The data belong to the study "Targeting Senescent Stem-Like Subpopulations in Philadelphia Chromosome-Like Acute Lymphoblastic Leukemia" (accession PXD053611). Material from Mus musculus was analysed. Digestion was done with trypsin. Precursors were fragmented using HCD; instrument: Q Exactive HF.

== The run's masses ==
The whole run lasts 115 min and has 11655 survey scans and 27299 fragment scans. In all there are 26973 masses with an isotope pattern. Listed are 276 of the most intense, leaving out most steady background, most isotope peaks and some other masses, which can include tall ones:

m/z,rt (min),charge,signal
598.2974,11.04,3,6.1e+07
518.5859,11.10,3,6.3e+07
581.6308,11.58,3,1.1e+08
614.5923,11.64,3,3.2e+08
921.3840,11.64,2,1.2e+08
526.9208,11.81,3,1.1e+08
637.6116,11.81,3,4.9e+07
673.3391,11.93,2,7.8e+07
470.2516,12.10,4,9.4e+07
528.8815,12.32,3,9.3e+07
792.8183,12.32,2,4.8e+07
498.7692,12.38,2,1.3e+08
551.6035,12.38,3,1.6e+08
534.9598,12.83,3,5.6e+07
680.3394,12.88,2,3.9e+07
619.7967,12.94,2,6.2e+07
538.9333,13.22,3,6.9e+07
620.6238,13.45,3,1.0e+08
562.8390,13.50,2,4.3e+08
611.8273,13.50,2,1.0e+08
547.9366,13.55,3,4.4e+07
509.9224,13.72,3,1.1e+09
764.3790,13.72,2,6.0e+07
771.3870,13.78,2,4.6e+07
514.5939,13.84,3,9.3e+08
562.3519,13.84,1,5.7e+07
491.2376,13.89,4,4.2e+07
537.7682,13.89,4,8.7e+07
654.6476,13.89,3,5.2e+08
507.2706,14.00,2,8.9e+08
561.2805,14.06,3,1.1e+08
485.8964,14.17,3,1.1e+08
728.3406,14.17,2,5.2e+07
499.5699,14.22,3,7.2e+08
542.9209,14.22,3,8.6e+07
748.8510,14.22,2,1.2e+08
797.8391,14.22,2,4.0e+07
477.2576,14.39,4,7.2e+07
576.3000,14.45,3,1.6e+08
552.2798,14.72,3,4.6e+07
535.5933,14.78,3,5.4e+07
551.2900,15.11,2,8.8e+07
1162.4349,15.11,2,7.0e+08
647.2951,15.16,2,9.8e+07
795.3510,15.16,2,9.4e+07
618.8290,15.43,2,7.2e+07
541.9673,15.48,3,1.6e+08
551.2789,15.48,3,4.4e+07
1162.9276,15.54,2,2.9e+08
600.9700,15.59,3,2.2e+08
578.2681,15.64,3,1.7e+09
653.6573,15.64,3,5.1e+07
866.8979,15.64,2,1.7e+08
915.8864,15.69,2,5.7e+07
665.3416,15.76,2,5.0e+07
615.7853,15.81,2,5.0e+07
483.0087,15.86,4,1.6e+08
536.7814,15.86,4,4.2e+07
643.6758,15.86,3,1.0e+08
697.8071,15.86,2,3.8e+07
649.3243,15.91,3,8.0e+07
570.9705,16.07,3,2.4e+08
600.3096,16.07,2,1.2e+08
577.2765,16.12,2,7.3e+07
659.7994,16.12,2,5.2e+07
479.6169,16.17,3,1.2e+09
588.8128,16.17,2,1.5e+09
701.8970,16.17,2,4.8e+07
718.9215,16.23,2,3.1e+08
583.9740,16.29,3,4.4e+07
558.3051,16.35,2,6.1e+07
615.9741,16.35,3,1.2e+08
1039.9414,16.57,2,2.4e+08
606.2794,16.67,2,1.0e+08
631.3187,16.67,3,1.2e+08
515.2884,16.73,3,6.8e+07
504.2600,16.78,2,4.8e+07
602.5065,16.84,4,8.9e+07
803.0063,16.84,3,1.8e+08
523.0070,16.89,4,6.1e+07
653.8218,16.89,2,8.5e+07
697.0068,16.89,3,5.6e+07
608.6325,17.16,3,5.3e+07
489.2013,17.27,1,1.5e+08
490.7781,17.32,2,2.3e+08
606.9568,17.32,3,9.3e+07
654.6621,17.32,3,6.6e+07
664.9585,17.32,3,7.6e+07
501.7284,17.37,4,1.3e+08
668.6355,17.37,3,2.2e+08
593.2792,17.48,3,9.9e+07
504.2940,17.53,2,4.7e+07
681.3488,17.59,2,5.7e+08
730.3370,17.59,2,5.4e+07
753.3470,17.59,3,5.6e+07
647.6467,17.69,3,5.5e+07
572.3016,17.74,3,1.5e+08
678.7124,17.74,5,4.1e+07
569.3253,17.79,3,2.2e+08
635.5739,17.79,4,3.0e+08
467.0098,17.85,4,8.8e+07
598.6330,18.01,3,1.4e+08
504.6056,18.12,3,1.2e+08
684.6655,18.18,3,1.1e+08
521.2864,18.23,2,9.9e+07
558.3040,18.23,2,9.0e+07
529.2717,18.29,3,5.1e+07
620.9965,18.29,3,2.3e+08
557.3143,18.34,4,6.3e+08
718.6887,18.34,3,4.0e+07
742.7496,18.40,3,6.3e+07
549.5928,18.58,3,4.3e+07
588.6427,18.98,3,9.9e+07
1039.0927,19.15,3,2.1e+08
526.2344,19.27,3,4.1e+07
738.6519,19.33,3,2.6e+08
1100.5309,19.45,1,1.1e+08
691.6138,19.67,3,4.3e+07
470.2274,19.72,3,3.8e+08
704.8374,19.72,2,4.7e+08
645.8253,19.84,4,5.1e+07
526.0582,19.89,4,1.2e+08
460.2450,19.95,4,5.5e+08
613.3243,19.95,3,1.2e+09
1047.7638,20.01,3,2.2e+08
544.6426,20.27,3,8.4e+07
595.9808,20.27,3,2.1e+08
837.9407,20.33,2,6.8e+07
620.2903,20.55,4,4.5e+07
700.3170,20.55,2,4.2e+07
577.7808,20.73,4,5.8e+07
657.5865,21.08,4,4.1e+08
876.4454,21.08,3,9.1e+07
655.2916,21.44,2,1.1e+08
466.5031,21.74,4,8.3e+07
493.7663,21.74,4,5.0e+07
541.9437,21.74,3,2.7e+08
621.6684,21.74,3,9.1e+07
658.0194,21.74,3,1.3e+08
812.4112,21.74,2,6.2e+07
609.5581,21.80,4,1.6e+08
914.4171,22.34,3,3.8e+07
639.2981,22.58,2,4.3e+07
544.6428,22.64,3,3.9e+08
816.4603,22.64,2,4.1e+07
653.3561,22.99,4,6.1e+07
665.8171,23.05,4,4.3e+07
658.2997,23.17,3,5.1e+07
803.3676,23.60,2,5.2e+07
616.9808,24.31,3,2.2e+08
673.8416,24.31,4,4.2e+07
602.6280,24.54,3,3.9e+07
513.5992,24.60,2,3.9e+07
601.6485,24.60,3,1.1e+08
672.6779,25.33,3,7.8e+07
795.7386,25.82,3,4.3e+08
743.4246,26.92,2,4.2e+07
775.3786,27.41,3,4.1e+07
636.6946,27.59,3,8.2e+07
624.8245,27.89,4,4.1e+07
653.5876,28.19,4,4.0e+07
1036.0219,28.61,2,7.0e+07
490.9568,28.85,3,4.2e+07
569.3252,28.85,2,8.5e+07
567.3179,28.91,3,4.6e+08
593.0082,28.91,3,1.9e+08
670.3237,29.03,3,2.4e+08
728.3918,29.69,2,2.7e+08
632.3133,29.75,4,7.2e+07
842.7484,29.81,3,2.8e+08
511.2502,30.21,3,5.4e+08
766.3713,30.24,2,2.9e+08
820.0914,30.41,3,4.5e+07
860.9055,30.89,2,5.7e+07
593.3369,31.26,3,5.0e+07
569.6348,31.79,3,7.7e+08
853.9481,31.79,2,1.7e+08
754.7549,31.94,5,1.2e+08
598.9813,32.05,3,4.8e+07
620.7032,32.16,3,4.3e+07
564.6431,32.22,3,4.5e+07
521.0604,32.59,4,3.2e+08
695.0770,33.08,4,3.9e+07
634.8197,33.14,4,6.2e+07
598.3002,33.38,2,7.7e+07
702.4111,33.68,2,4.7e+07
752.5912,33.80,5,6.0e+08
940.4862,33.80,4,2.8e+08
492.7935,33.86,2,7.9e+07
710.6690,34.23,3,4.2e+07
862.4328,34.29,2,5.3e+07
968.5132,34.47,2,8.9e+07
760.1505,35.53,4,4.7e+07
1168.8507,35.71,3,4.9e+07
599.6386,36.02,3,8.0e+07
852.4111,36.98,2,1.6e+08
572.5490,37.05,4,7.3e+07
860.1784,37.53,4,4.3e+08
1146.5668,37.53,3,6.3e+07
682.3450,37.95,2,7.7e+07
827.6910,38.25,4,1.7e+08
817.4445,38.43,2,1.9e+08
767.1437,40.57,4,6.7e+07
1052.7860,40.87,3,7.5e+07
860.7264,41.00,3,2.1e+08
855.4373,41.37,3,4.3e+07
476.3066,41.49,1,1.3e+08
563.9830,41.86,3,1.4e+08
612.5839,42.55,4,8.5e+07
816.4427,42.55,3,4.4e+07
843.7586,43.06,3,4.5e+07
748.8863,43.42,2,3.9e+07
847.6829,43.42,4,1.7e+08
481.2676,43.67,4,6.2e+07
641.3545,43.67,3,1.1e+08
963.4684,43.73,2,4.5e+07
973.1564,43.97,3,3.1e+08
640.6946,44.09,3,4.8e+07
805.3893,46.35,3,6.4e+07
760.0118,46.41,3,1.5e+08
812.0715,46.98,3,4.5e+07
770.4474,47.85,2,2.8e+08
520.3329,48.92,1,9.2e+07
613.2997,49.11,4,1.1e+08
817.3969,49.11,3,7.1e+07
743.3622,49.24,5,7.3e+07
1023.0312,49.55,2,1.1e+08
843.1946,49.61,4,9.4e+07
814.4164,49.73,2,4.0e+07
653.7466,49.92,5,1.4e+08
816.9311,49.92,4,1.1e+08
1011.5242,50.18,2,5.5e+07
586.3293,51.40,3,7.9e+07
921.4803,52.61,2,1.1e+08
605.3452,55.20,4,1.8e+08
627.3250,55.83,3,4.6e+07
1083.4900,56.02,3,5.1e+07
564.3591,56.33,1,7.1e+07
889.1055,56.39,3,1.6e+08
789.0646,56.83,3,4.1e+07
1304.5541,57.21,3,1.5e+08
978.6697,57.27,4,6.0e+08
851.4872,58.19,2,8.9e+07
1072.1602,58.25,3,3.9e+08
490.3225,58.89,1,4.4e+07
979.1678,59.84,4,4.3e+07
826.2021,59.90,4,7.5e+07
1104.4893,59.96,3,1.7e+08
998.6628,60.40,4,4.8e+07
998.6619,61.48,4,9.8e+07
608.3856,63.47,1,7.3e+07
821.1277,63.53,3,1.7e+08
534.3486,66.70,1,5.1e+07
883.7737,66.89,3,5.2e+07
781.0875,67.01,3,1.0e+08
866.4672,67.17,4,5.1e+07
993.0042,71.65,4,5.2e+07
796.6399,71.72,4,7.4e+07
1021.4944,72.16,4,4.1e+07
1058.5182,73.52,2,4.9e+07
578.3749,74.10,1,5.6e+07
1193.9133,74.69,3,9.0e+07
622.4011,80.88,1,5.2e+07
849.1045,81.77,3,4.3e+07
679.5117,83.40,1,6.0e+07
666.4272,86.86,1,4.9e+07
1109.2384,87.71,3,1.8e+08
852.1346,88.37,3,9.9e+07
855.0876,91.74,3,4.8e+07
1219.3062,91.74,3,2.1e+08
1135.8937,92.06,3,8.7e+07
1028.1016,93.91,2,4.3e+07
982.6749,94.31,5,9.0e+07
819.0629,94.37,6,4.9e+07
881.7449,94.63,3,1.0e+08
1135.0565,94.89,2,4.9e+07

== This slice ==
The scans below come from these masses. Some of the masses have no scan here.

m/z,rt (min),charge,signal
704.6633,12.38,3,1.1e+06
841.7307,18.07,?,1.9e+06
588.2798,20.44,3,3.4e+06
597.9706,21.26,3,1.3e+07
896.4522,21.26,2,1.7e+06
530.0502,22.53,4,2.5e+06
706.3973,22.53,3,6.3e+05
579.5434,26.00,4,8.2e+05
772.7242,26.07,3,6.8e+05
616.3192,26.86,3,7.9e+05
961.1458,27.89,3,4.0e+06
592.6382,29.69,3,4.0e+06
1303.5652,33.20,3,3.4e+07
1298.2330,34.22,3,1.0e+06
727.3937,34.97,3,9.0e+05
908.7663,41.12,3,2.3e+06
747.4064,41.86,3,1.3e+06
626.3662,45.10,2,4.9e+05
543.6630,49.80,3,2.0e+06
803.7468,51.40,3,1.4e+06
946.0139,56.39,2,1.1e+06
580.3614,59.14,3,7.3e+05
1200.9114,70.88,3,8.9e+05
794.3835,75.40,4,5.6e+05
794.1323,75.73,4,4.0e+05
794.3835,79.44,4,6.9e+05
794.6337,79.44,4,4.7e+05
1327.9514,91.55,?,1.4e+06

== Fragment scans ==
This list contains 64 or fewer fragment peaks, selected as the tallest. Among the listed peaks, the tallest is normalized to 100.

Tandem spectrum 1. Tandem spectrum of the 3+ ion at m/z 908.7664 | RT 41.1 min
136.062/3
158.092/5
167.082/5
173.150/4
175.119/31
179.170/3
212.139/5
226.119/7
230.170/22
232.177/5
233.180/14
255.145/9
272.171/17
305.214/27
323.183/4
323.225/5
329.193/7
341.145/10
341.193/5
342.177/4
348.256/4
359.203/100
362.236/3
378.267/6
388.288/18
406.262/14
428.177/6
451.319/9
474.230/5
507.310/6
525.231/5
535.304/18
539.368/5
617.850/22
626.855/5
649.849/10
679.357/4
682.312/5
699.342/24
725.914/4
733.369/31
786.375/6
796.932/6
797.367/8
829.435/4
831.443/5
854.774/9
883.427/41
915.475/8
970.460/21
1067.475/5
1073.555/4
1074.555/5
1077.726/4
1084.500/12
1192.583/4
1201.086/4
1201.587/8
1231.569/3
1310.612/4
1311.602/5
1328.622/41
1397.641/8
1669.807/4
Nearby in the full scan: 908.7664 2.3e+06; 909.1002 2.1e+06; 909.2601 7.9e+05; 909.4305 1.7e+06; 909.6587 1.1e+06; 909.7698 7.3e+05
Proposed peptide: [TMTpro]-TEM[Oxidation]DK[TMTpro]S[Phospho]PFNSPSPQDSPR (confidence 99%)
Fragment assignments:
158.092 → y1-NH3
175.119 → y1
226.119 → internal-PQ
255.145 → y2-NH3
272.171 → y2
305.214 → intact tag
341.145 → internal-PQD
341.193 → y3-H2O
342.177 → y3-NH3
359.203 → y3
378.267 → a1
406.262 → b1
428.177 → internal-SPQD
474.230 → y4
507.310 → a2
525.231 → internal-PSPQD
535.304 → b2
649.849 → b6-H3PO4^2
682.312 → y6-NH3
699.342 → y6
733.369 → b4-CH4SO
786.375 → y7
797.367 → b4
883.427 → y8
915.475 → y14-H3PO4^2
970.460 → y9
1067.475 → y10-NH3
1084.500 → y10
1231.569 → y11
1310.612 → y12-H2O
1311.602 → y12-NH3
1328.622 → y12
1397.641 → y13-H3PO4

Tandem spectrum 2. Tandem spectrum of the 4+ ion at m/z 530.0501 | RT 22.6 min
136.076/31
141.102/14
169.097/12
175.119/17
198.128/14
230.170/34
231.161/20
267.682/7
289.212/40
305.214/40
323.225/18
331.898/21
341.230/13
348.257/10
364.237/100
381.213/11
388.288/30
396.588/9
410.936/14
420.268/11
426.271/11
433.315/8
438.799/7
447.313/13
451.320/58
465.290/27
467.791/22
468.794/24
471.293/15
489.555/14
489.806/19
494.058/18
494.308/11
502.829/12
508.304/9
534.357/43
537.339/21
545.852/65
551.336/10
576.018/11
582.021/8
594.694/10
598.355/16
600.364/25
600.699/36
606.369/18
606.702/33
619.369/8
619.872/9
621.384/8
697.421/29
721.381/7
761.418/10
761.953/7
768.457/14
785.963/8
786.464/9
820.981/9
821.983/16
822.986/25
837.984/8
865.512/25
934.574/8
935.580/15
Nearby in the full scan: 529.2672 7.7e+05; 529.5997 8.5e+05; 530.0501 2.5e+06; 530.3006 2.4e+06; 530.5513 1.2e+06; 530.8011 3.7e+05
Proposed peptide: [TMTpro]-RK[TMTpro]QS[Phospho]PAYM[Oxidation]K[TMTpro] (confidence 99%)
Fragment assignments:
136.076 → imm Y
231.161 → b1^2
305.214 → intact tag
341.230 → b3^3
381.213 → y3^2
438.799 → b2-NH3^2
447.313 → b2^2
451.320 → y1
502.829 → b3-NH3^2
534.357 → y2-CH4SO
545.852 → b4-H3PO4^2
598.355 → y2
697.421 → y3-CH4SO
761.418 → y3
768.457 → y4-CH4SO
865.512 → y5-CH4SO

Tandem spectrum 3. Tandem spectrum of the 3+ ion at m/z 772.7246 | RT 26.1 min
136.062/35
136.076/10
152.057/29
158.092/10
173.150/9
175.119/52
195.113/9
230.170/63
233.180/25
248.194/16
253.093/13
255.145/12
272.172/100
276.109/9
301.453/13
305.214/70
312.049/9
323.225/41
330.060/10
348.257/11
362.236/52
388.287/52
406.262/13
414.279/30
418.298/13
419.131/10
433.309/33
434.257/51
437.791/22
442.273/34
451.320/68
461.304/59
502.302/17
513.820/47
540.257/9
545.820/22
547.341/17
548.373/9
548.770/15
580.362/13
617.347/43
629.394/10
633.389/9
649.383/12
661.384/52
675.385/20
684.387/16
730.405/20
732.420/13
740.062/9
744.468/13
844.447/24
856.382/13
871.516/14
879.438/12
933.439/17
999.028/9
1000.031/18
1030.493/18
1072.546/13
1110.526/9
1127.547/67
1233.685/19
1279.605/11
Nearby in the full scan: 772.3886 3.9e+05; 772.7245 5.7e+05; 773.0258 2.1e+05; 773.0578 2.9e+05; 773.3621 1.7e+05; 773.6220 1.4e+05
Proposed peptide: [TMTpro]-HK[TMTpro]M[Oxidation]S[Phospho]PPPSSFNEPR isolated at M+1 (confidence 99%)
Fragment assignments:
158.092 → y1-NH3
175.119 → y1
255.145 → y2-NH3
272.172 → y2
305.214 → intact tag
414.279 → a1
437.791 → b2^2
442.273 → b1
502.302 → b3-H2O^2
545.820 → b4-H3PO4^2
933.439 → y8
1030.493 → y9
1110.526 → y10-NH3
1127.547 → y10

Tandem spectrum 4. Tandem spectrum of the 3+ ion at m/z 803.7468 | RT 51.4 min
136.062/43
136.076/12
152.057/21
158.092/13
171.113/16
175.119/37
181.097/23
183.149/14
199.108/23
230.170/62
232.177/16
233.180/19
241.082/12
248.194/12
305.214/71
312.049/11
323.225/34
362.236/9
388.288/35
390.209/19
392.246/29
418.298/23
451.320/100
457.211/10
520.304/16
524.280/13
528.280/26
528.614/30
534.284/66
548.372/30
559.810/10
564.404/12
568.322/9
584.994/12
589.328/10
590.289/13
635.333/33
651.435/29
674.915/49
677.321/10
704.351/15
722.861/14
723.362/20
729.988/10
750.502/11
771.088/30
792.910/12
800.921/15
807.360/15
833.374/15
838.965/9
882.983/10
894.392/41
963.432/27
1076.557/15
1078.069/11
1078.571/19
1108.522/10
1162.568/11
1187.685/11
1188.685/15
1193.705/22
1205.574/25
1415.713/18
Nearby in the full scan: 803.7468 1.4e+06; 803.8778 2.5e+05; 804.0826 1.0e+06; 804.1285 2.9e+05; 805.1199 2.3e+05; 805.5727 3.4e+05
Proposed peptide: [TMTpro]-SQDS[Phospho]GSDNRINTVSLK[TMTpro] (confidence 75%); alternatively [TMTpro]-SQDSGS[Phospho]DNRINTVSLK[TMTpro] (confidence 25%)
The fragments leave the site open.
Fragment assignments for the leading candidate:
305.214 → intact tag
392.246 → b1
451.320 → y1
520.304 → b2
564.404 → y2
635.333 → b3
651.435 → y3
674.915 → y9^2
704.351 → b4-H3PO4
750.502 → y4
771.088 → precursor-H3PO4^3
838.965 → y13-H3PO4^2
963.432 → b7-H3PO4

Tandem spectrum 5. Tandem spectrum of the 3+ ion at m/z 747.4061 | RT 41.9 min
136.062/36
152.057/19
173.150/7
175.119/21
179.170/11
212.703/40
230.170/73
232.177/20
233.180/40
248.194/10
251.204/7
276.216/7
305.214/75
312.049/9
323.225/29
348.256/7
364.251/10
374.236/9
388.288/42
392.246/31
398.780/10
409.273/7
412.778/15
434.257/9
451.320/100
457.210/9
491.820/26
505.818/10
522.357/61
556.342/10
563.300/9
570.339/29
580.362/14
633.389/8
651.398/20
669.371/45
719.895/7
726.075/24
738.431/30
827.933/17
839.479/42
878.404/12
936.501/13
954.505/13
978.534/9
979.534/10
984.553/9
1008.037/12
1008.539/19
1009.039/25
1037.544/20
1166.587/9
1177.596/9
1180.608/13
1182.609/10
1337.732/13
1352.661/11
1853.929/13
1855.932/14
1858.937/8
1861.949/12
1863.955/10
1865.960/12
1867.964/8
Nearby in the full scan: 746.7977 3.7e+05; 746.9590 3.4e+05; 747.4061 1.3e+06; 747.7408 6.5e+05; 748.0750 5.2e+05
Proposed peptide: [TMTpro]-SK[TMTpro]WEM[Oxidation]DTSEAK[TMTpro] (confidence 99%)
Fragment assignments:
305.214 → intact tag
364.251 → a1
392.246 → b1
412.778 → b2^2
451.320 → y1
505.818 → b3^2
522.357 → y2
570.339 → b4^2
633.389 → y3-H2O
651.398 → y3
726.075 → precursor-CH4SO^3
738.431 → y4
839.479 → y5
936.501 → y6-H2O
954.505 → y6
1037.544 → y7-CH4SO
1166.587 → y8-CH4SO
1337.732 → b6-CH4SO
1352.661 → y9-CH4SO

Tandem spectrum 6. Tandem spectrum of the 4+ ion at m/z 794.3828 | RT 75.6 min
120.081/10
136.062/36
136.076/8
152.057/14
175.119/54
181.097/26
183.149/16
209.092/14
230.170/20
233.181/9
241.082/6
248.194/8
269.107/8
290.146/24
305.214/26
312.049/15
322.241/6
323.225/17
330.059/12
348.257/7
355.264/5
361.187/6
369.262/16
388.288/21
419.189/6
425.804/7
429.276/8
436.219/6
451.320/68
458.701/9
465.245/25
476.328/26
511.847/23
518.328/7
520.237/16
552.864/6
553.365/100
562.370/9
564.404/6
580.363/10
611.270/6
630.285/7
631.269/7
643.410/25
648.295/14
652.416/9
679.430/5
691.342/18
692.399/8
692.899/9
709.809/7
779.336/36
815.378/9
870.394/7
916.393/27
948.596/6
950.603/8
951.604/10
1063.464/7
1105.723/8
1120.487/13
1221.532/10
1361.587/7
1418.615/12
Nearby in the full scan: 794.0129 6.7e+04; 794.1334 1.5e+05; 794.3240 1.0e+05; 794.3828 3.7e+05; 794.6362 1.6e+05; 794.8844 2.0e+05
Proposed peptide: [TMTpro]-K[TMTpro]LTAT[Phospho]PT[Phospho]PLGGM[Oxidation]TGFHMQTEDR isolated at M+1 (confidence 85%); alternatively [TMTpro]-K[TMTpro]LTAT[Phospho]PT[Phospho]P[Oxidation]LGGMTGFHMQTEDR isolated at M+1 (confidence 15%)
The fragments leave the site open.
Fragment assignments for the leading candidate:
120.081 → imm F
175.119 → y1
269.107 → internal-HM
290.146 → y2
305.214 → intact tag
369.262 → b1^2
419.189 → y3
425.804 → b2^2
458.701 → y7^2
476.328 → b3^2
511.847 → b4^2
520.237 → y4
553.365 → b5-H3PO4^2
611.270 → y10^2
630.285 → y5-H2O
631.269 → y5-NH3
648.295 → y5
692.399 → b7-H3PO4^2
692.899 → b7-H3PO4^2+i
779.336 → y6
916.393 → y7
1063.464 → y8
1105.723 → b5-H3PO4
1120.487 → y9
1221.532 → y10
1361.587 → y12-CH4SO
1418.615 → y13-CH4SO

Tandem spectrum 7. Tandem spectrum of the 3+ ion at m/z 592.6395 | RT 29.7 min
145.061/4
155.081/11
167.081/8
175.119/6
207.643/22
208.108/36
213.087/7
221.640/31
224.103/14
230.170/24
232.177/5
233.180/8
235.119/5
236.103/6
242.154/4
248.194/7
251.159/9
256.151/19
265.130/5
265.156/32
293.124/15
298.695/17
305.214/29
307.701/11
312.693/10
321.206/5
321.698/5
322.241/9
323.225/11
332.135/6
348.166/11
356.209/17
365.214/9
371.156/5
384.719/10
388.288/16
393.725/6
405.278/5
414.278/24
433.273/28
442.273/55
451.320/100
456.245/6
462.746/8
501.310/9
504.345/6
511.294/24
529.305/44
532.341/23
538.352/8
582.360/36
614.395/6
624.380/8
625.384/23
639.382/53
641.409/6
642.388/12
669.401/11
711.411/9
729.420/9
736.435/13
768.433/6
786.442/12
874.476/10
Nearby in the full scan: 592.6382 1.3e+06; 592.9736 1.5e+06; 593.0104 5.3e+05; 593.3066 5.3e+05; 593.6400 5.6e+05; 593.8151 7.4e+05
Proposed peptide: [TMTpro]-HSLSGSS[Phospho]PGMK[TMTpro] (confidence 80%); alternatively [TMTpro]-HSLSGS[Phospho]SPGMK[TMTpro] (confidence 20%)
The fragments leave the site open.
Fragment assignments for the leading candidate:
145.061 → internal-SG
155.081 → internal-PG
221.640 → b1^2
256.151 → b2-H2O^2
265.156 → b2^2
305.214 → intact tag
312.693 → b3-H2O^2
321.698 → b3^2
356.209 → b4-H2O^2
365.214 → b4^2
384.719 → b5-H2O^2
393.725 → b5^2
414.278 → a1
442.273 → b1
451.320 → y1
501.310 → a2
511.294 → b2-H2O
529.305 → b2
582.360 → y2
614.395 → a3
624.380 → b3-H2O
639.382 → y3
642.388 → b3
711.411 → b4-H2O
729.420 → b4
736.435 → y4
768.433 → b5-H2O
786.442 → b5

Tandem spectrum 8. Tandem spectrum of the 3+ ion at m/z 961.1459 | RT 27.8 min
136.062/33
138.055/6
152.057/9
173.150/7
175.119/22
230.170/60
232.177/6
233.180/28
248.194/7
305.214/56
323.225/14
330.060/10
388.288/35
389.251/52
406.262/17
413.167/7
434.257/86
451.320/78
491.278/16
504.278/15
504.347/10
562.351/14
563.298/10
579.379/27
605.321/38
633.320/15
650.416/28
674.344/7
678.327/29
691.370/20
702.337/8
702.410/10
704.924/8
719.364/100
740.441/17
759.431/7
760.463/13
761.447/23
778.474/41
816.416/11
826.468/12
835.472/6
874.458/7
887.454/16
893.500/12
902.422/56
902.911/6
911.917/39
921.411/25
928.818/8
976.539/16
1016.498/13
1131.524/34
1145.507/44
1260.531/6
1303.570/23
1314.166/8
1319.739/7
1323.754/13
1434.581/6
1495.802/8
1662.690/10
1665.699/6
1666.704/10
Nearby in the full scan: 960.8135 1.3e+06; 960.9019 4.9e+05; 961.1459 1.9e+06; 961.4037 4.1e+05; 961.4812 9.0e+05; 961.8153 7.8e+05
Proposed peptide: [TMTpro]-DANNPAEN[Deamidated]GDAK[TMTpro]T[Phospho]DQAQK[TMTpro] isolated at M+1 (confidence 90%)
Fragment assignments:
305.214 → intact tag
413.167 → internal-PAEN[Deamidated]
451.320 → y1
491.278 → b2
562.351 → y2-NH3
579.379 → y2
605.321 → b3
650.416 → y3
691.370 → a4
702.337 → b4-NH3
704.924 → y7-H3PO4^2
719.364 → b4
740.441 → y8-H3PO4^2
760.463 → y4-H2O
761.447 → y4-NH3
778.474 → y4
816.416 → b5
826.468 → y10-H3PO4^2
887.454 → b6
893.500 → y5
976.539 → y6-H3PO4
1016.498 → b7
1131.524 → b8
1303.570 → b10

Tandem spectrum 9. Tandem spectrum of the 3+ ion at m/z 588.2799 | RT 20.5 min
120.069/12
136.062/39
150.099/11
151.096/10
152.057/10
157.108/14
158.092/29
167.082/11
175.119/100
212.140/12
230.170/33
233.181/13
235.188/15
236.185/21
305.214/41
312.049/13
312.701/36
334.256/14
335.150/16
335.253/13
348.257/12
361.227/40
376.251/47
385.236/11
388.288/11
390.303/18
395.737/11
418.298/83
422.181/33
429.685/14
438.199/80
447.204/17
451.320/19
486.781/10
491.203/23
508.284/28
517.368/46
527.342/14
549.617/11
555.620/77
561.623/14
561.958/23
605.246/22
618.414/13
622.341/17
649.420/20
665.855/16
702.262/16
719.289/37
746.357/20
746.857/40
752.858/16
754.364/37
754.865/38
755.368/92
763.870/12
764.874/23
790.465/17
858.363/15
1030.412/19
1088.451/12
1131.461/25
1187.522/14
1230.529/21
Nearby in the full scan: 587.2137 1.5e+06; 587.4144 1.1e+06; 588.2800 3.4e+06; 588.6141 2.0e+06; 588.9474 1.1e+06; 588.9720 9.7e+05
Proposed peptide: [TMTpro]-LVTGDRNNS[Phospho]SC[Carbamidomethyl]R (confidence 95%)
Fragment assignments:
157.108 → y1-H2O
158.092 → y1-NH3
175.119 → y1
305.214 → intact tag
335.150 → y2
390.303 → a1
418.298 → b1
422.181 → y3
438.199 → y7-H3PO4^2
491.203 → y4-H3PO4
517.368 → b2
555.620 → precursor-H3PO4^3
605.246 → y5-H3PO4
618.414 → b3
622.341 → b9-H3PO4^2
665.855 → b10-H3PO4^2
719.289 → y6-H3PO4
790.465 → b5

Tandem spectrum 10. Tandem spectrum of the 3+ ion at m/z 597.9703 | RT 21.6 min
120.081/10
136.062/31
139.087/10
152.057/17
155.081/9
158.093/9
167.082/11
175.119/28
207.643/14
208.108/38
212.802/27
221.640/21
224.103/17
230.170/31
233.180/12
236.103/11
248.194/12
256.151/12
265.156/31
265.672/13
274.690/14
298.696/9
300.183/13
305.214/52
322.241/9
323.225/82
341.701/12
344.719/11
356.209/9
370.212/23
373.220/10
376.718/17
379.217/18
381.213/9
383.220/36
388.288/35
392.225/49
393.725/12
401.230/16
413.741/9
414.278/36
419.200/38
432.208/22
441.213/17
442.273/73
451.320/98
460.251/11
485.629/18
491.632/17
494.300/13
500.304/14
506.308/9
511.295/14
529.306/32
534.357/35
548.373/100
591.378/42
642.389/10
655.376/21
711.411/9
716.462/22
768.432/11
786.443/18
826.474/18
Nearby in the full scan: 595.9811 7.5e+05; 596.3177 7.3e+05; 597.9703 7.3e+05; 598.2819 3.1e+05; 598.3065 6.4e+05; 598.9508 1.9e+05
Proposed peptide: [TMTpro]-HSLSGSS[Phospho]PGM[Oxidation]K[TMTpro] (confidence 70%); alternatively [TMTpro]-HSLSGS[Phospho]SPGM[Oxidation]K[TMTpro] (confidence 20%)
The fragments leave the site open.
Fragment assignments for the leading candidate:
221.640 → b1^2
256.151 → b2-H2O^2
265.156 → b2^2
305.214 → intact tag
344.719 → y4-CH4SO^2
356.209 → b4-H2O^2
376.718 → y4^2
393.725 → b5^2
414.278 → a1
442.273 → b1
451.320 → y1
511.295 → b2-H2O
529.306 → b2
534.357 → y2-CH4SO
591.378 → y3-CH4SO
642.389 → b3
655.376 → y3
711.411 → b4-H2O
768.432 → b5-H2O
786.443 → b5

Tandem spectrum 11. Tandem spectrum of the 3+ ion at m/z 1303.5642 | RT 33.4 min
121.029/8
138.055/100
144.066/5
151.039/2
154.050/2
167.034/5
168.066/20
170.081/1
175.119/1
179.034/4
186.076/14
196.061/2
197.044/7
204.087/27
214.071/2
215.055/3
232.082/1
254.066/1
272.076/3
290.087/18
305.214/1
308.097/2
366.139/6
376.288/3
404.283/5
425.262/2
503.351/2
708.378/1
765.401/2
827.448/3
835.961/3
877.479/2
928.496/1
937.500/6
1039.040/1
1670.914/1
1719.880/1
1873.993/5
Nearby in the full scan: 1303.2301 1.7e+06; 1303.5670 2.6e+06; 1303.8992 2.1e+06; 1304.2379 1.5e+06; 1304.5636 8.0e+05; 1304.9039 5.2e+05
Proposed peptide: [TMTpro]-VVN[Glycan:HexNAc4Hex5NeuGc2]STTGPGEHLR isolated at M+1 (confidence 90%)
Fragment assignments:
138.055 → HexNAc fragment oxonium
144.066 → HexNAc fragment oxonium
168.066 → HexNAc-2H2O oxonium
175.119 → y1
186.076 → HexNAc-H2O oxonium
204.087 → HexNAc oxonium
290.087 → NeuGc-H2O oxonium
305.214 → intact tag
308.097 → NeuGc oxonium
366.139 → HexHexNAc oxonium
376.288 → a1
404.283 → b1
425.262 → y3
503.351 → b2
708.378 → y6
765.401 → y7
835.961 → Y0^2
937.500 → Y1^2
1039.040 → Y2^2
1670.914 → Y0
1873.993 → Y1

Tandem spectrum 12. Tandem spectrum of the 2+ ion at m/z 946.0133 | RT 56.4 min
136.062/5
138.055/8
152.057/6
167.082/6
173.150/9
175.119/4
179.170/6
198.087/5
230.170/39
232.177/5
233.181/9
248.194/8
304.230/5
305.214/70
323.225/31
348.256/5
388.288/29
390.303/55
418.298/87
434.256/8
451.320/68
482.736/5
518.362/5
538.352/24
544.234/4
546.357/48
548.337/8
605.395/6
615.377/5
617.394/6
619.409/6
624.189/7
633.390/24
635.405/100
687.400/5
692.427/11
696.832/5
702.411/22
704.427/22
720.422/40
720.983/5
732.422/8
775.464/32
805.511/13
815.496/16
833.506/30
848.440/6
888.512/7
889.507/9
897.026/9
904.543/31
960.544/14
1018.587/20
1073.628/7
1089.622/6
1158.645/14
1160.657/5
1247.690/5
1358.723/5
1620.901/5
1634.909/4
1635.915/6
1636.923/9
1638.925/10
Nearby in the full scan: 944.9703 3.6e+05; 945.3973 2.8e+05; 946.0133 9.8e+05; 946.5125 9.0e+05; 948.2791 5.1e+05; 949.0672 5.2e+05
Proposed peptide: [TMTpro]-IQSSLANAS[Phospho]PSK[TMTpro] (confidence 99%)
Fragment assignments:
305.214 → intact tag
390.303 → a1
418.298 → b1
451.320 → y1
518.362 → a2
538.352 → y2
546.357 → b2
605.395 → a3
615.377 → b3-H2O
617.394 → y3-H2O
633.390 → b3
635.405 → y3
692.427 → a4
702.411 → b4-H2O
704.427 → y4-H3PO4
720.422 → b4
775.464 → y5-H3PO4
805.511 → a5
815.496 → b5-H2O
833.506 → b5
889.507 → y6-H3PO4
897.026 → precursor-H3PO4^2
904.543 → b6
960.544 → y7-H3PO4
1018.587 → b7
1073.628 → y8-H3PO4
1089.622 → b8
1158.645 → b9-H3PO4
1160.657 → y9-H3PO4
1247.690 → y10-H3PO4

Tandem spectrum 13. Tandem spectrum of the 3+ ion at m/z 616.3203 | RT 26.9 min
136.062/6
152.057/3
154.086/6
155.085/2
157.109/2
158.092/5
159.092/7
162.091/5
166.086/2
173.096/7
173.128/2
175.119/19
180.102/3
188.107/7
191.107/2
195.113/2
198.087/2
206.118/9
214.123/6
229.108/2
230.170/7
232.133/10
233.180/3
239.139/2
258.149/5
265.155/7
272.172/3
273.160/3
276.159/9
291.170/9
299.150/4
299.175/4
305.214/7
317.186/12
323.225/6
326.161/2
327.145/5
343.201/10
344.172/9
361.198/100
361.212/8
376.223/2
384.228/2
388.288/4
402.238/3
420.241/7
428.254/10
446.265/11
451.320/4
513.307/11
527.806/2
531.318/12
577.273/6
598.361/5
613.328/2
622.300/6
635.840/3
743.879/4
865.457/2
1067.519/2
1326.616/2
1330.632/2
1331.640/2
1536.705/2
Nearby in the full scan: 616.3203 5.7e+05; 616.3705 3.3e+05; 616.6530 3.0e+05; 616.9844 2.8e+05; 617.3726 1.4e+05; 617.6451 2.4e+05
Proposed peptide: [TMTpro]-DSDK[TMTpro]TDTDWR (confidence 99%)
Fragment assignments:
157.109 → y1-H2O
158.092 → y1-NH3
159.092 → imm W
175.119 → y1
305.214 → intact tag
344.172 → y2-NH3
361.198 → y2
420.241 → b1
527.806 → b4^2
577.273 → y4
613.328 → y7^2
622.300 → b3
635.840 → b6^2
743.879 → b8^2

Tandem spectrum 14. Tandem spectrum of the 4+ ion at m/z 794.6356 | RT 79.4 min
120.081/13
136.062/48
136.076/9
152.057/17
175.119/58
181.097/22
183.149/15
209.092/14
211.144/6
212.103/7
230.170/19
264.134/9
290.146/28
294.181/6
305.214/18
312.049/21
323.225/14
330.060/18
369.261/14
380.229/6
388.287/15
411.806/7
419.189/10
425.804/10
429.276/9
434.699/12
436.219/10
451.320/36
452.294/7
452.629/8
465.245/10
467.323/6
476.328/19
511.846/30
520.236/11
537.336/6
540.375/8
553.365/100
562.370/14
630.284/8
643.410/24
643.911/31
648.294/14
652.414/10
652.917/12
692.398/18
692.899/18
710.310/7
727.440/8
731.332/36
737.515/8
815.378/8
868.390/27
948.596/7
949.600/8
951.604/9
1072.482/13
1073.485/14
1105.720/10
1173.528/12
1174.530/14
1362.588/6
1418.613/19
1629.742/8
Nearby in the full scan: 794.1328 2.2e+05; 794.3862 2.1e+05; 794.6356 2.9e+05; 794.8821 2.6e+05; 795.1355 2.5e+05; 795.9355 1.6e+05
Proposed peptide: [TMTpro]-K[TMTpro]LTAT[Phospho]PT[Phospho]PLGGMTGFHM[Oxidation]QTEDR isolated at M+2 (confidence 75%); alternatively [TMTpro]-K[TMTpro]LTAT[Phospho]PTPLGGMT[Phospho]GFHM[Oxidation]QTEDR isolated at M+2 (confidence 10%)
The fragments leave the site open.
Fragment assignments for the leading candidate:
120.081 → imm F
175.119 → y1
290.146 → y2
305.214 → intact tag
369.261 → b1^2
419.189 → y3
425.804 → b2^2
467.323 → b3-H2O^2
476.328 → b3^2
511.846 → b4^2
520.236 → y4
553.365 → b5-H3PO4^2
630.284 → y5-H2O
648.294 → y5
692.398 → b7-H3PO4^2
692.899 → b7-H3PO4^2+i
731.332 → y6-CH4SO
737.515 → b1
868.390 → y7-CH4SO
1072.482 → y9-CH4SO
1073.485 → y9-CH4SO+i
1105.720 → b5-H3PO4
1173.528 → y10-CH4SO
1174.530 → y10-CH4SO+i
1418.613 → y13-CH4SO

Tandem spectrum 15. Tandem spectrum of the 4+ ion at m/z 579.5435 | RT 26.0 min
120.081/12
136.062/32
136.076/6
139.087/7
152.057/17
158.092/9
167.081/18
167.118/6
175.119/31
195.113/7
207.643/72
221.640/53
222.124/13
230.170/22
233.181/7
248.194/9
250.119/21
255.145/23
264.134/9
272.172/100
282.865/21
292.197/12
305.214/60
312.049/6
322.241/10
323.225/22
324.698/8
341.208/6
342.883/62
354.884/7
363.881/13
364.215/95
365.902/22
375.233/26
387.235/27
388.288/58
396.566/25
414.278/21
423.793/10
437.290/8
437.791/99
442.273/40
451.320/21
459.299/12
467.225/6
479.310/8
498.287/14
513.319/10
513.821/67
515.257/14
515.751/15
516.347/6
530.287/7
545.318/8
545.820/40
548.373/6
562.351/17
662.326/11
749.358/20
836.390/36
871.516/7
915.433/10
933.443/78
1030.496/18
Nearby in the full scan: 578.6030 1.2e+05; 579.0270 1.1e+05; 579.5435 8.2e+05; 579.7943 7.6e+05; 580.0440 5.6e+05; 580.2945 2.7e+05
Proposed peptide: [TMTpro]-HK[TMTpro]M[Oxidation]S[Phospho]PPPSSFNEPR (confidence 99%)
Fragment assignments:
120.081 → imm F
158.092 → y1-NH3
167.118 → internal-PP-CO
175.119 → y1
195.113 → internal-PP
221.640 → b1^2
255.145 → y2-NH3
272.172 → y2
292.197 → b2^3
305.214 → intact tag
341.208 → b3^3
414.278 → a1
437.791 → b2^2
442.273 → b1
467.225 → y8^2
515.257 → y4
515.751 → y9^2
545.820 → b4-H3PO4^2
662.326 → y5
749.358 → y6
836.390 → y7
915.433 → y8-H2O
933.443 → y8
1030.496 → y9

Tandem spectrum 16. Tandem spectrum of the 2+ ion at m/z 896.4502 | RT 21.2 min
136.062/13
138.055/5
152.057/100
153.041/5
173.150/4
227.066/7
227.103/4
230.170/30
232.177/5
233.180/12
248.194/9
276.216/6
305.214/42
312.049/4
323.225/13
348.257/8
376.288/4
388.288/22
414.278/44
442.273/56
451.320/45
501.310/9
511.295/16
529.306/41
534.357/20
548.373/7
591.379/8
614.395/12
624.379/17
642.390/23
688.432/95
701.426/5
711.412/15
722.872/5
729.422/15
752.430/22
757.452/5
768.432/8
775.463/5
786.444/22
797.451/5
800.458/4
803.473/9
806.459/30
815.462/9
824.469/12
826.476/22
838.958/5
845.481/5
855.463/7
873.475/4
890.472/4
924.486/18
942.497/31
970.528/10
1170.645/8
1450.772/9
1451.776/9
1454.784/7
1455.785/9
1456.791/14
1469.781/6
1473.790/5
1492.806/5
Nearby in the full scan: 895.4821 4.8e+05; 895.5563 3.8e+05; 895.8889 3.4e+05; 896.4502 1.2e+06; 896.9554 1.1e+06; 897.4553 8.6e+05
Proposed peptide: [TMTpro]-HSLSGSS[Phospho]PGM[Oxidation]K[TMTpro] (confidence 95%)
Fragment assignments:
305.214 → intact tag
414.278 → a1
442.273 → b1
451.320 → y1
501.310 → a2
511.295 → b2-H2O
529.306 → b2
534.357 → y2-CH4SO
591.379 → y3-CH4SO
614.395 → a3
624.379 → b3-H2O
642.390 → b3
688.432 → y4-CH4SO
701.426 → a4
711.412 → b4-H2O
729.422 → b4
752.430 → y4
768.432 → b5-H2O
786.444 → b5
845.481 → a6
855.463 → b6-H2O
873.475 → b6
942.497 → b7-H3PO4

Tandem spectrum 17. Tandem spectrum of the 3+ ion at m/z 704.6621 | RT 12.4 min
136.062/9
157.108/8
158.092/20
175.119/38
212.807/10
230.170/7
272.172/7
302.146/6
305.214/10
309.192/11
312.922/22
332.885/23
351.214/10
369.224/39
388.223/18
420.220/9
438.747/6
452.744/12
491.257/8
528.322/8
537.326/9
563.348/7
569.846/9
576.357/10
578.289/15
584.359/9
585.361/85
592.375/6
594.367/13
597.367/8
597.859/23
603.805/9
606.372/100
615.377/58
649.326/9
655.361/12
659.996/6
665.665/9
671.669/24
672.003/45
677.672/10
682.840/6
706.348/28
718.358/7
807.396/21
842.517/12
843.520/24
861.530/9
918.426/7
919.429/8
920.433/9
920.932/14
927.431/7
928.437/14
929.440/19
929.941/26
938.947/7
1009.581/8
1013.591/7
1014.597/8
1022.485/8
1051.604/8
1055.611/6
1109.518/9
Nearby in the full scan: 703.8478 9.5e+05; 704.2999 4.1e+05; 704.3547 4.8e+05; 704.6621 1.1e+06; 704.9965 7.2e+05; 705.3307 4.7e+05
Proposed peptide: [TMTpro]-SRTGS[Phospho]ESSQTGASATSGR isolated at M+1 (confidence 65%); alternatively [TMTpro]-S[Phospho]RTGSESSQTGASATSGR isolated at M+1 (confidence 20%); alternatively [TMTpro]-SRT[Phospho]GSESSQTGASATSGR isolated at M+1 (confidence 10%)
The fragments leave the site open.
Fragment assignments for the leading candidate:
157.108 → y1-H2O
158.092 → y1-NH3
175.119 → y1
302.146 → y3-NH3
305.214 → intact tag
388.223 → b5-H3PO4^2
420.220 → y4
452.744 → b6-H3PO4^2
491.257 → y5
578.289 → y6
603.805 → b9-H3PO4^2
649.326 → y7
671.669 → precursor-H3PO4^3
672.003 → precursor-H3PO4^3+i
682.840 → b11-H3PO4^2
706.348 → y8
718.358 → b12-H3PO4^2
807.396 → y9
918.426 → y10-NH3
919.429 → y10-NH3+i
920.433 → y10-NH3+2i
1022.485 → y11
1109.518 → y12

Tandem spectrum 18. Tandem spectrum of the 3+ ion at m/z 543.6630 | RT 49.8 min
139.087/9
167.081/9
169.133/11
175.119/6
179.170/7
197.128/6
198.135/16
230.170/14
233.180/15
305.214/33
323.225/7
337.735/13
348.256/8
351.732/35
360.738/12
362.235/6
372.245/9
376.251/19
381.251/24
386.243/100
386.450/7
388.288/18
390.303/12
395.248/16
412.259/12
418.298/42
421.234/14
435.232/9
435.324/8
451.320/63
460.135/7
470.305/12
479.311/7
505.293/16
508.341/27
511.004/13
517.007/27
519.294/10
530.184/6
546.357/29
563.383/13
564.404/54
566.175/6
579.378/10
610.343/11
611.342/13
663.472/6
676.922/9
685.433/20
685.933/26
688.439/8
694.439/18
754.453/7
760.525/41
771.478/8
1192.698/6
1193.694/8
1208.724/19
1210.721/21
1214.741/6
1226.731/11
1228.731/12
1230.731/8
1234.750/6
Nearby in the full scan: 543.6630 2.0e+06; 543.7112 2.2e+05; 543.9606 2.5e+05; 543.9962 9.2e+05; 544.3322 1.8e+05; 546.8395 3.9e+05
Proposed peptide: [TMTpro]-LQRS[Phospho]PVLK[TMTpro] (confidence 99%)
Fragment assignments:
169.133 → internal-PV-CO
197.128 → internal-PV
305.214 → intact tag
351.732 → b3^2
386.243 → b4-H3PO4^2
390.303 → a1
418.298 → b1
435.232 → b4^2
451.320 → y1
511.004 → precursor-H3PO4^3
546.357 → b2
564.404 → y2
663.472 → y3
685.433 → b3-NH3
760.525 → y4
771.478 → b4-H3PO4

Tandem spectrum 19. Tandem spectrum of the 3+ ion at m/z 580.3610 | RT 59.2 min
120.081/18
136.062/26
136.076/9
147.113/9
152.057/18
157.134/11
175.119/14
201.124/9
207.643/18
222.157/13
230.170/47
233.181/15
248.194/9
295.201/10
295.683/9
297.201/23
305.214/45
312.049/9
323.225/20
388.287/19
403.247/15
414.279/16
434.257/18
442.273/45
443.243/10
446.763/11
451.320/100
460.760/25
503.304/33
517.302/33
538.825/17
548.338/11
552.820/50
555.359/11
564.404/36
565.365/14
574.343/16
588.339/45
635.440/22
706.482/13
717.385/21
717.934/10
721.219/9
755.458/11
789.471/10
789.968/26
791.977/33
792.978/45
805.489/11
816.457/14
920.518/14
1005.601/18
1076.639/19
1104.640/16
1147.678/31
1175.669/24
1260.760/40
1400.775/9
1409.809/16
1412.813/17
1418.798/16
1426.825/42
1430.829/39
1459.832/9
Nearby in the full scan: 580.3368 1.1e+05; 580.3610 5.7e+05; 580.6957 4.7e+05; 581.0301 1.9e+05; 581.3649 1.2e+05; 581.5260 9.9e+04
Proposed peptide: [TMTpro]-ERSGVSLAALK[TMTpro] (confidence 99%)
Fragment assignments:
295.683 → b2^2
305.214 → intact tag
434.257 → b1
451.320 → y1
460.760 → b6^2
517.302 → b7^2
552.820 → b8^2
564.404 → y2
588.339 → b9^2
635.440 → y3
706.482 → y4
717.385 → b4-NH3
816.457 → b5-NH3
920.518 → b6
1076.639 → a8
1104.640 → b8
1147.678 → a9
1175.669 → b9

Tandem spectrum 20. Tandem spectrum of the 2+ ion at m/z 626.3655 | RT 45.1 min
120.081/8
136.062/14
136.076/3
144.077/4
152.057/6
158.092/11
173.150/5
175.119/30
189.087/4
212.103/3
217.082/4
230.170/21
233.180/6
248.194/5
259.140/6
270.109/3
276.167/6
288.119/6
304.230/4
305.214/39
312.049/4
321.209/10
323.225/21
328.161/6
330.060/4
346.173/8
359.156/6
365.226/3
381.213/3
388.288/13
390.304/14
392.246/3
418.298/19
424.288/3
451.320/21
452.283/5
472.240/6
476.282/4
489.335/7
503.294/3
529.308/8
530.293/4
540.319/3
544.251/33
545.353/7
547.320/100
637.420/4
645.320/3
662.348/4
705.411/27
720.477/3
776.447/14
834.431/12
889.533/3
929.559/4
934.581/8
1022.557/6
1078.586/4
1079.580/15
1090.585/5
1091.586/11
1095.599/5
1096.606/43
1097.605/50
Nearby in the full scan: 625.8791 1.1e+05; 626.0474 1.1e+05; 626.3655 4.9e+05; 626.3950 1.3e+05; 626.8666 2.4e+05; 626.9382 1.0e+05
Proposed peptide: [TMTpro]-IATDALSTR (confidence 99%)
Fragment assignments:
158.092 → y1-NH3
175.119 → y1
259.140 → y2-NH3
270.109 → internal-ATD-H2O
276.167 → y2
288.119 → internal-ATD
305.214 → intact tag
346.173 → y3-NH3
359.156 → internal-ATDA
390.304 → a1
418.298 → b1
476.282 → y4
489.335 → b2
529.308 → y5-H2O
530.293 → y5-NH3
547.320 → y5
645.320 → y6-NH3
662.348 → y6
705.411 → b4
776.447 → b5
834.431 → y8
889.533 → b6

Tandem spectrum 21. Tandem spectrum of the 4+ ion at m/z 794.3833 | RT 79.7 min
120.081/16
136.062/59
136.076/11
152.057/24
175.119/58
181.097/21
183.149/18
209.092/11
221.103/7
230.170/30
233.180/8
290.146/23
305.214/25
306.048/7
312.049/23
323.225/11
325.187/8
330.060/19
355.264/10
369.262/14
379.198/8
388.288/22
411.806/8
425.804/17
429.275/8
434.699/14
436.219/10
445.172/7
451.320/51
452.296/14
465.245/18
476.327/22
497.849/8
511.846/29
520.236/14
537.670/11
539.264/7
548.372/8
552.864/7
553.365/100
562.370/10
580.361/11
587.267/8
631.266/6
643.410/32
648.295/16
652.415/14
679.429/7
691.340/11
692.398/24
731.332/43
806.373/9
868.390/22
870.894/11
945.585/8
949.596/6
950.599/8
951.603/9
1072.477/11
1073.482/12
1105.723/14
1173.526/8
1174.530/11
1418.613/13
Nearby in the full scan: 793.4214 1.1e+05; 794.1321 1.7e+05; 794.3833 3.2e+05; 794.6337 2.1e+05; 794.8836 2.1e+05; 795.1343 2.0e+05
Proposed peptide: [TMTpro]-K[TMTpro]LTAT[Phospho]PT[Phospho]PLGGMTGFHM[Oxidation]QTEDR isolated at M+1 (confidence 70%); alternatively [TMTpro]-K[TMTpro]LTAT[Phospho]PTPLGGMT[Phospho]GFHM[Oxidation]QTEDR isolated at M+1 (confidence 10%); alternatively [TMTpro]-K[TMTpro]LTATPT[Phospho]PLGGM[Oxidation]T[Phospho]GFHMQTEDR isolated at M+1 (confidence 5%); alternatively something else (confidence 15%)
The fragments leave the site open.
Fragment assignments for the leading candidate:
120.081 → imm F
175.119 → y1
290.146 → y2
305.214 → intact tag
325.187 → internal-PLGG
369.262 → b1^2
425.804 → b2^2
476.327 → b3^2
511.846 → b4^2
520.236 → y4
553.365 → b5-H3PO4^2
631.266 → y5-NH3
648.295 → y5
692.398 → b7-H3PO4^2
731.332 → y6-CH4SO
868.390 → y7-CH4SO
1072.477 → y9-CH4SO
1073.482 → y9-CH4SO+i
1105.723 → b5-H3PO4
1173.526 → y10-CH4SO
1174.530 → y10-CH4SO+i
1418.613 → y13-CH4SO

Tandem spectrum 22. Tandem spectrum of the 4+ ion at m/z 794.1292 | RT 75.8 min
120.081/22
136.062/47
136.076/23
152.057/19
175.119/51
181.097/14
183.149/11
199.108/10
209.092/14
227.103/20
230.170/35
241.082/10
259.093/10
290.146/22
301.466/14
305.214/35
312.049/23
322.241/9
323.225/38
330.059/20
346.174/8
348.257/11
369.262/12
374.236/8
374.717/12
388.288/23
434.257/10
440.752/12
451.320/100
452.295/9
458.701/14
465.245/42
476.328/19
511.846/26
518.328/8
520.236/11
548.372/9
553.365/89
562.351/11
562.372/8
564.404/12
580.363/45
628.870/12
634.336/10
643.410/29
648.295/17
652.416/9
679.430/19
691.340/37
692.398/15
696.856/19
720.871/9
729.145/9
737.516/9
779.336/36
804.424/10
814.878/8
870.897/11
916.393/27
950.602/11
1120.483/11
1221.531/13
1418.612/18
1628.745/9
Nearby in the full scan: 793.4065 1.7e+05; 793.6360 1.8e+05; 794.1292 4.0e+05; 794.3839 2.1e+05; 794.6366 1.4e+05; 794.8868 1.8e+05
Proposed peptide: [TMTpro]-K[TMTpro]LTAT[Phospho]PT[Phospho]PLGGM[Oxidation]TGFHMQTEDR (confidence 98%)
Fragment assignments:
120.081 → imm F
175.119 → y1
290.146 → y2
305.214 → intact tag
369.262 → b1^2
458.701 → y7^2
476.328 → b3^2
511.846 → b4^2
520.236 → y4
553.365 → b5-H3PO4^2
648.295 → y5
692.398 → b7-H3PO4^2
737.516 → b1
779.336 → y6
916.393 → y7
1120.483 → y9
1221.531 → y10
1418.612 → y13-CH4SO
1628.745 → y15-CH4SO

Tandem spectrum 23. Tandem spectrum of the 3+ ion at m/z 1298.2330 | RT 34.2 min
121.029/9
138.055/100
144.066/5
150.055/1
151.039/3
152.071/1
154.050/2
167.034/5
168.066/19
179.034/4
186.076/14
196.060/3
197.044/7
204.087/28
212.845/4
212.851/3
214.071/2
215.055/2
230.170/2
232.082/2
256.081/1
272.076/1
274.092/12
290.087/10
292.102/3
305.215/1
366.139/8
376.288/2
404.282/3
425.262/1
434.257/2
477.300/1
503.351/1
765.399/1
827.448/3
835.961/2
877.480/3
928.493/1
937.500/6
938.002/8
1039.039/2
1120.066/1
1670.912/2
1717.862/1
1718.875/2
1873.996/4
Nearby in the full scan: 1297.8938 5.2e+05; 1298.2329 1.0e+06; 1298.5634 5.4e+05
Proposed peptide: [TMTpro]-VVNSTTGPGEHLR, glycosylated (about 2222 Da of glycan, composition uncertain) (confidence 90%)
Fragment assignments:
138.055 → HexNAc fragment oxonium
144.066 → HexNAc fragment oxonium
168.066 → HexNAc-2H2O oxonium
186.076 → HexNAc-H2O oxonium
204.087 → HexNAc oxonium
274.092 → NeuAc-H2O oxonium
292.102 → NeuAc oxonium
305.215 → intact tag
366.139 → HexHexNAc oxonium
376.288 → a1
404.282 → b1
425.262 → y3
503.351 → b2
765.399 → y7
835.961 → Y0^2
937.500 → Y1^2
938.002 → Y1^2+i
1039.039 → Y2^2
1120.066 → Y3^2
1670.912 → Y0
1873.996 → Y1

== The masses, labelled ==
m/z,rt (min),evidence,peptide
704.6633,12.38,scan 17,[TMTpro]-SRTGS[Phospho]ESSQTGASATSGR isolated at M+1 (site uncertain)
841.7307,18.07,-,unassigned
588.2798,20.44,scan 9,[TMTpro]-LVTGDRNNS[Phospho]SC[Carbamidomethyl]R
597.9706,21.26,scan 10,[TMTpro]-HSLSGSS[Phospho]PGM[Oxidation]K[TMTpro] (site uncertain)
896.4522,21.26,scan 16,[TMTpro]-HSLSGSS[Phospho]PGM[Oxidation]K[TMTpro]
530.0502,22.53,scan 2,[TMTpro]-RK[TMTpro]QS[Phospho]PAYM[Oxidation]K[TMTpro]
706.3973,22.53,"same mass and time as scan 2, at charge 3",[TMTpro]-RK[TMTpro]QS[Phospho]PAYM[Oxidation]K[TMTpro]
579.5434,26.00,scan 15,[TMTpro]-HK[TMTpro]M[Oxidation]S[Phospho]PPPSSFNEPR
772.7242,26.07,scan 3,[TMTpro]-HK[TMTpro]M[Oxidation]S[Phospho]PPPSSFNEPR isolated at M+1
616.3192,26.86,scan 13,[TMTpro]-DSDK[TMTpro]TDTDWR
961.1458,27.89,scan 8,[TMTpro]-DANNPAEN[Deamidated]GDAK[TMTpro]T[Phospho]DQAQK[TMTpro] isolated at M+1
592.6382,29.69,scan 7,[TMTpro]-HSLSGSS[Phospho]PGMK[TMTpro] (site uncertain)
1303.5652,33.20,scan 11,[TMTpro]-VVN[Glycan:HexNAc4Hex5NeuGc2]STTGPGEHLR isolated at M+1
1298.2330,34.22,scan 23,[TMTpro]-VVNSTTGPGEHLR carrying about 2222 Da of N-glycan of unsettled composition
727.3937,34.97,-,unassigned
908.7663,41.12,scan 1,[TMTpro]-TEM[Oxidation]DK[TMTpro]S[Phospho]PFNSPSPQDSPR
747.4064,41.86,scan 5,[TMTpro]-SK[TMTpro]WEM[Oxidation]DTSEAK[TMTpro]
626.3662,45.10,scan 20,[TMTpro]-IATDALSTR
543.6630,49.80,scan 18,[TMTpro]-LQRS[Phospho]PVLK[TMTpro]
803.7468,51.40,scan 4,[TMTpro]-SQDS[Phospho]GSDNRINTVSLK[TMTpro] (site uncertain)
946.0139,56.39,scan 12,[TMTpro]-IQSSLANAS[Phospho]PSK[TMTpro]
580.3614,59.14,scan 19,[TMTpro]-ERSGVSLAALK[TMTpro]
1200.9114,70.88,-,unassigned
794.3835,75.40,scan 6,[TMTpro]-K[TMTpro]LTAT[Phospho]PT[Phospho]PLGGM[Oxidation]TGFHMQTEDR isolated at M+1 (site uncertain)
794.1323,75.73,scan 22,[TMTpro]-K[TMTpro]LTAT[Phospho]PT[Phospho]PLGGM[Oxidation]TGFHMQTEDR
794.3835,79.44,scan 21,[TMTpro]-K[TMTpro]LTAT[Phospho]PT[Phospho]PLGGMTGFHM[Oxidation]QTEDR isolated at M+1 (site uncertain)
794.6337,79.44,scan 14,[TMTpro]-K[TMTpro]LTAT[Phospho]PT[Phospho]PLGGMTGFHM[Oxidation]QTEDR isolated at M+2 (site uncertain)
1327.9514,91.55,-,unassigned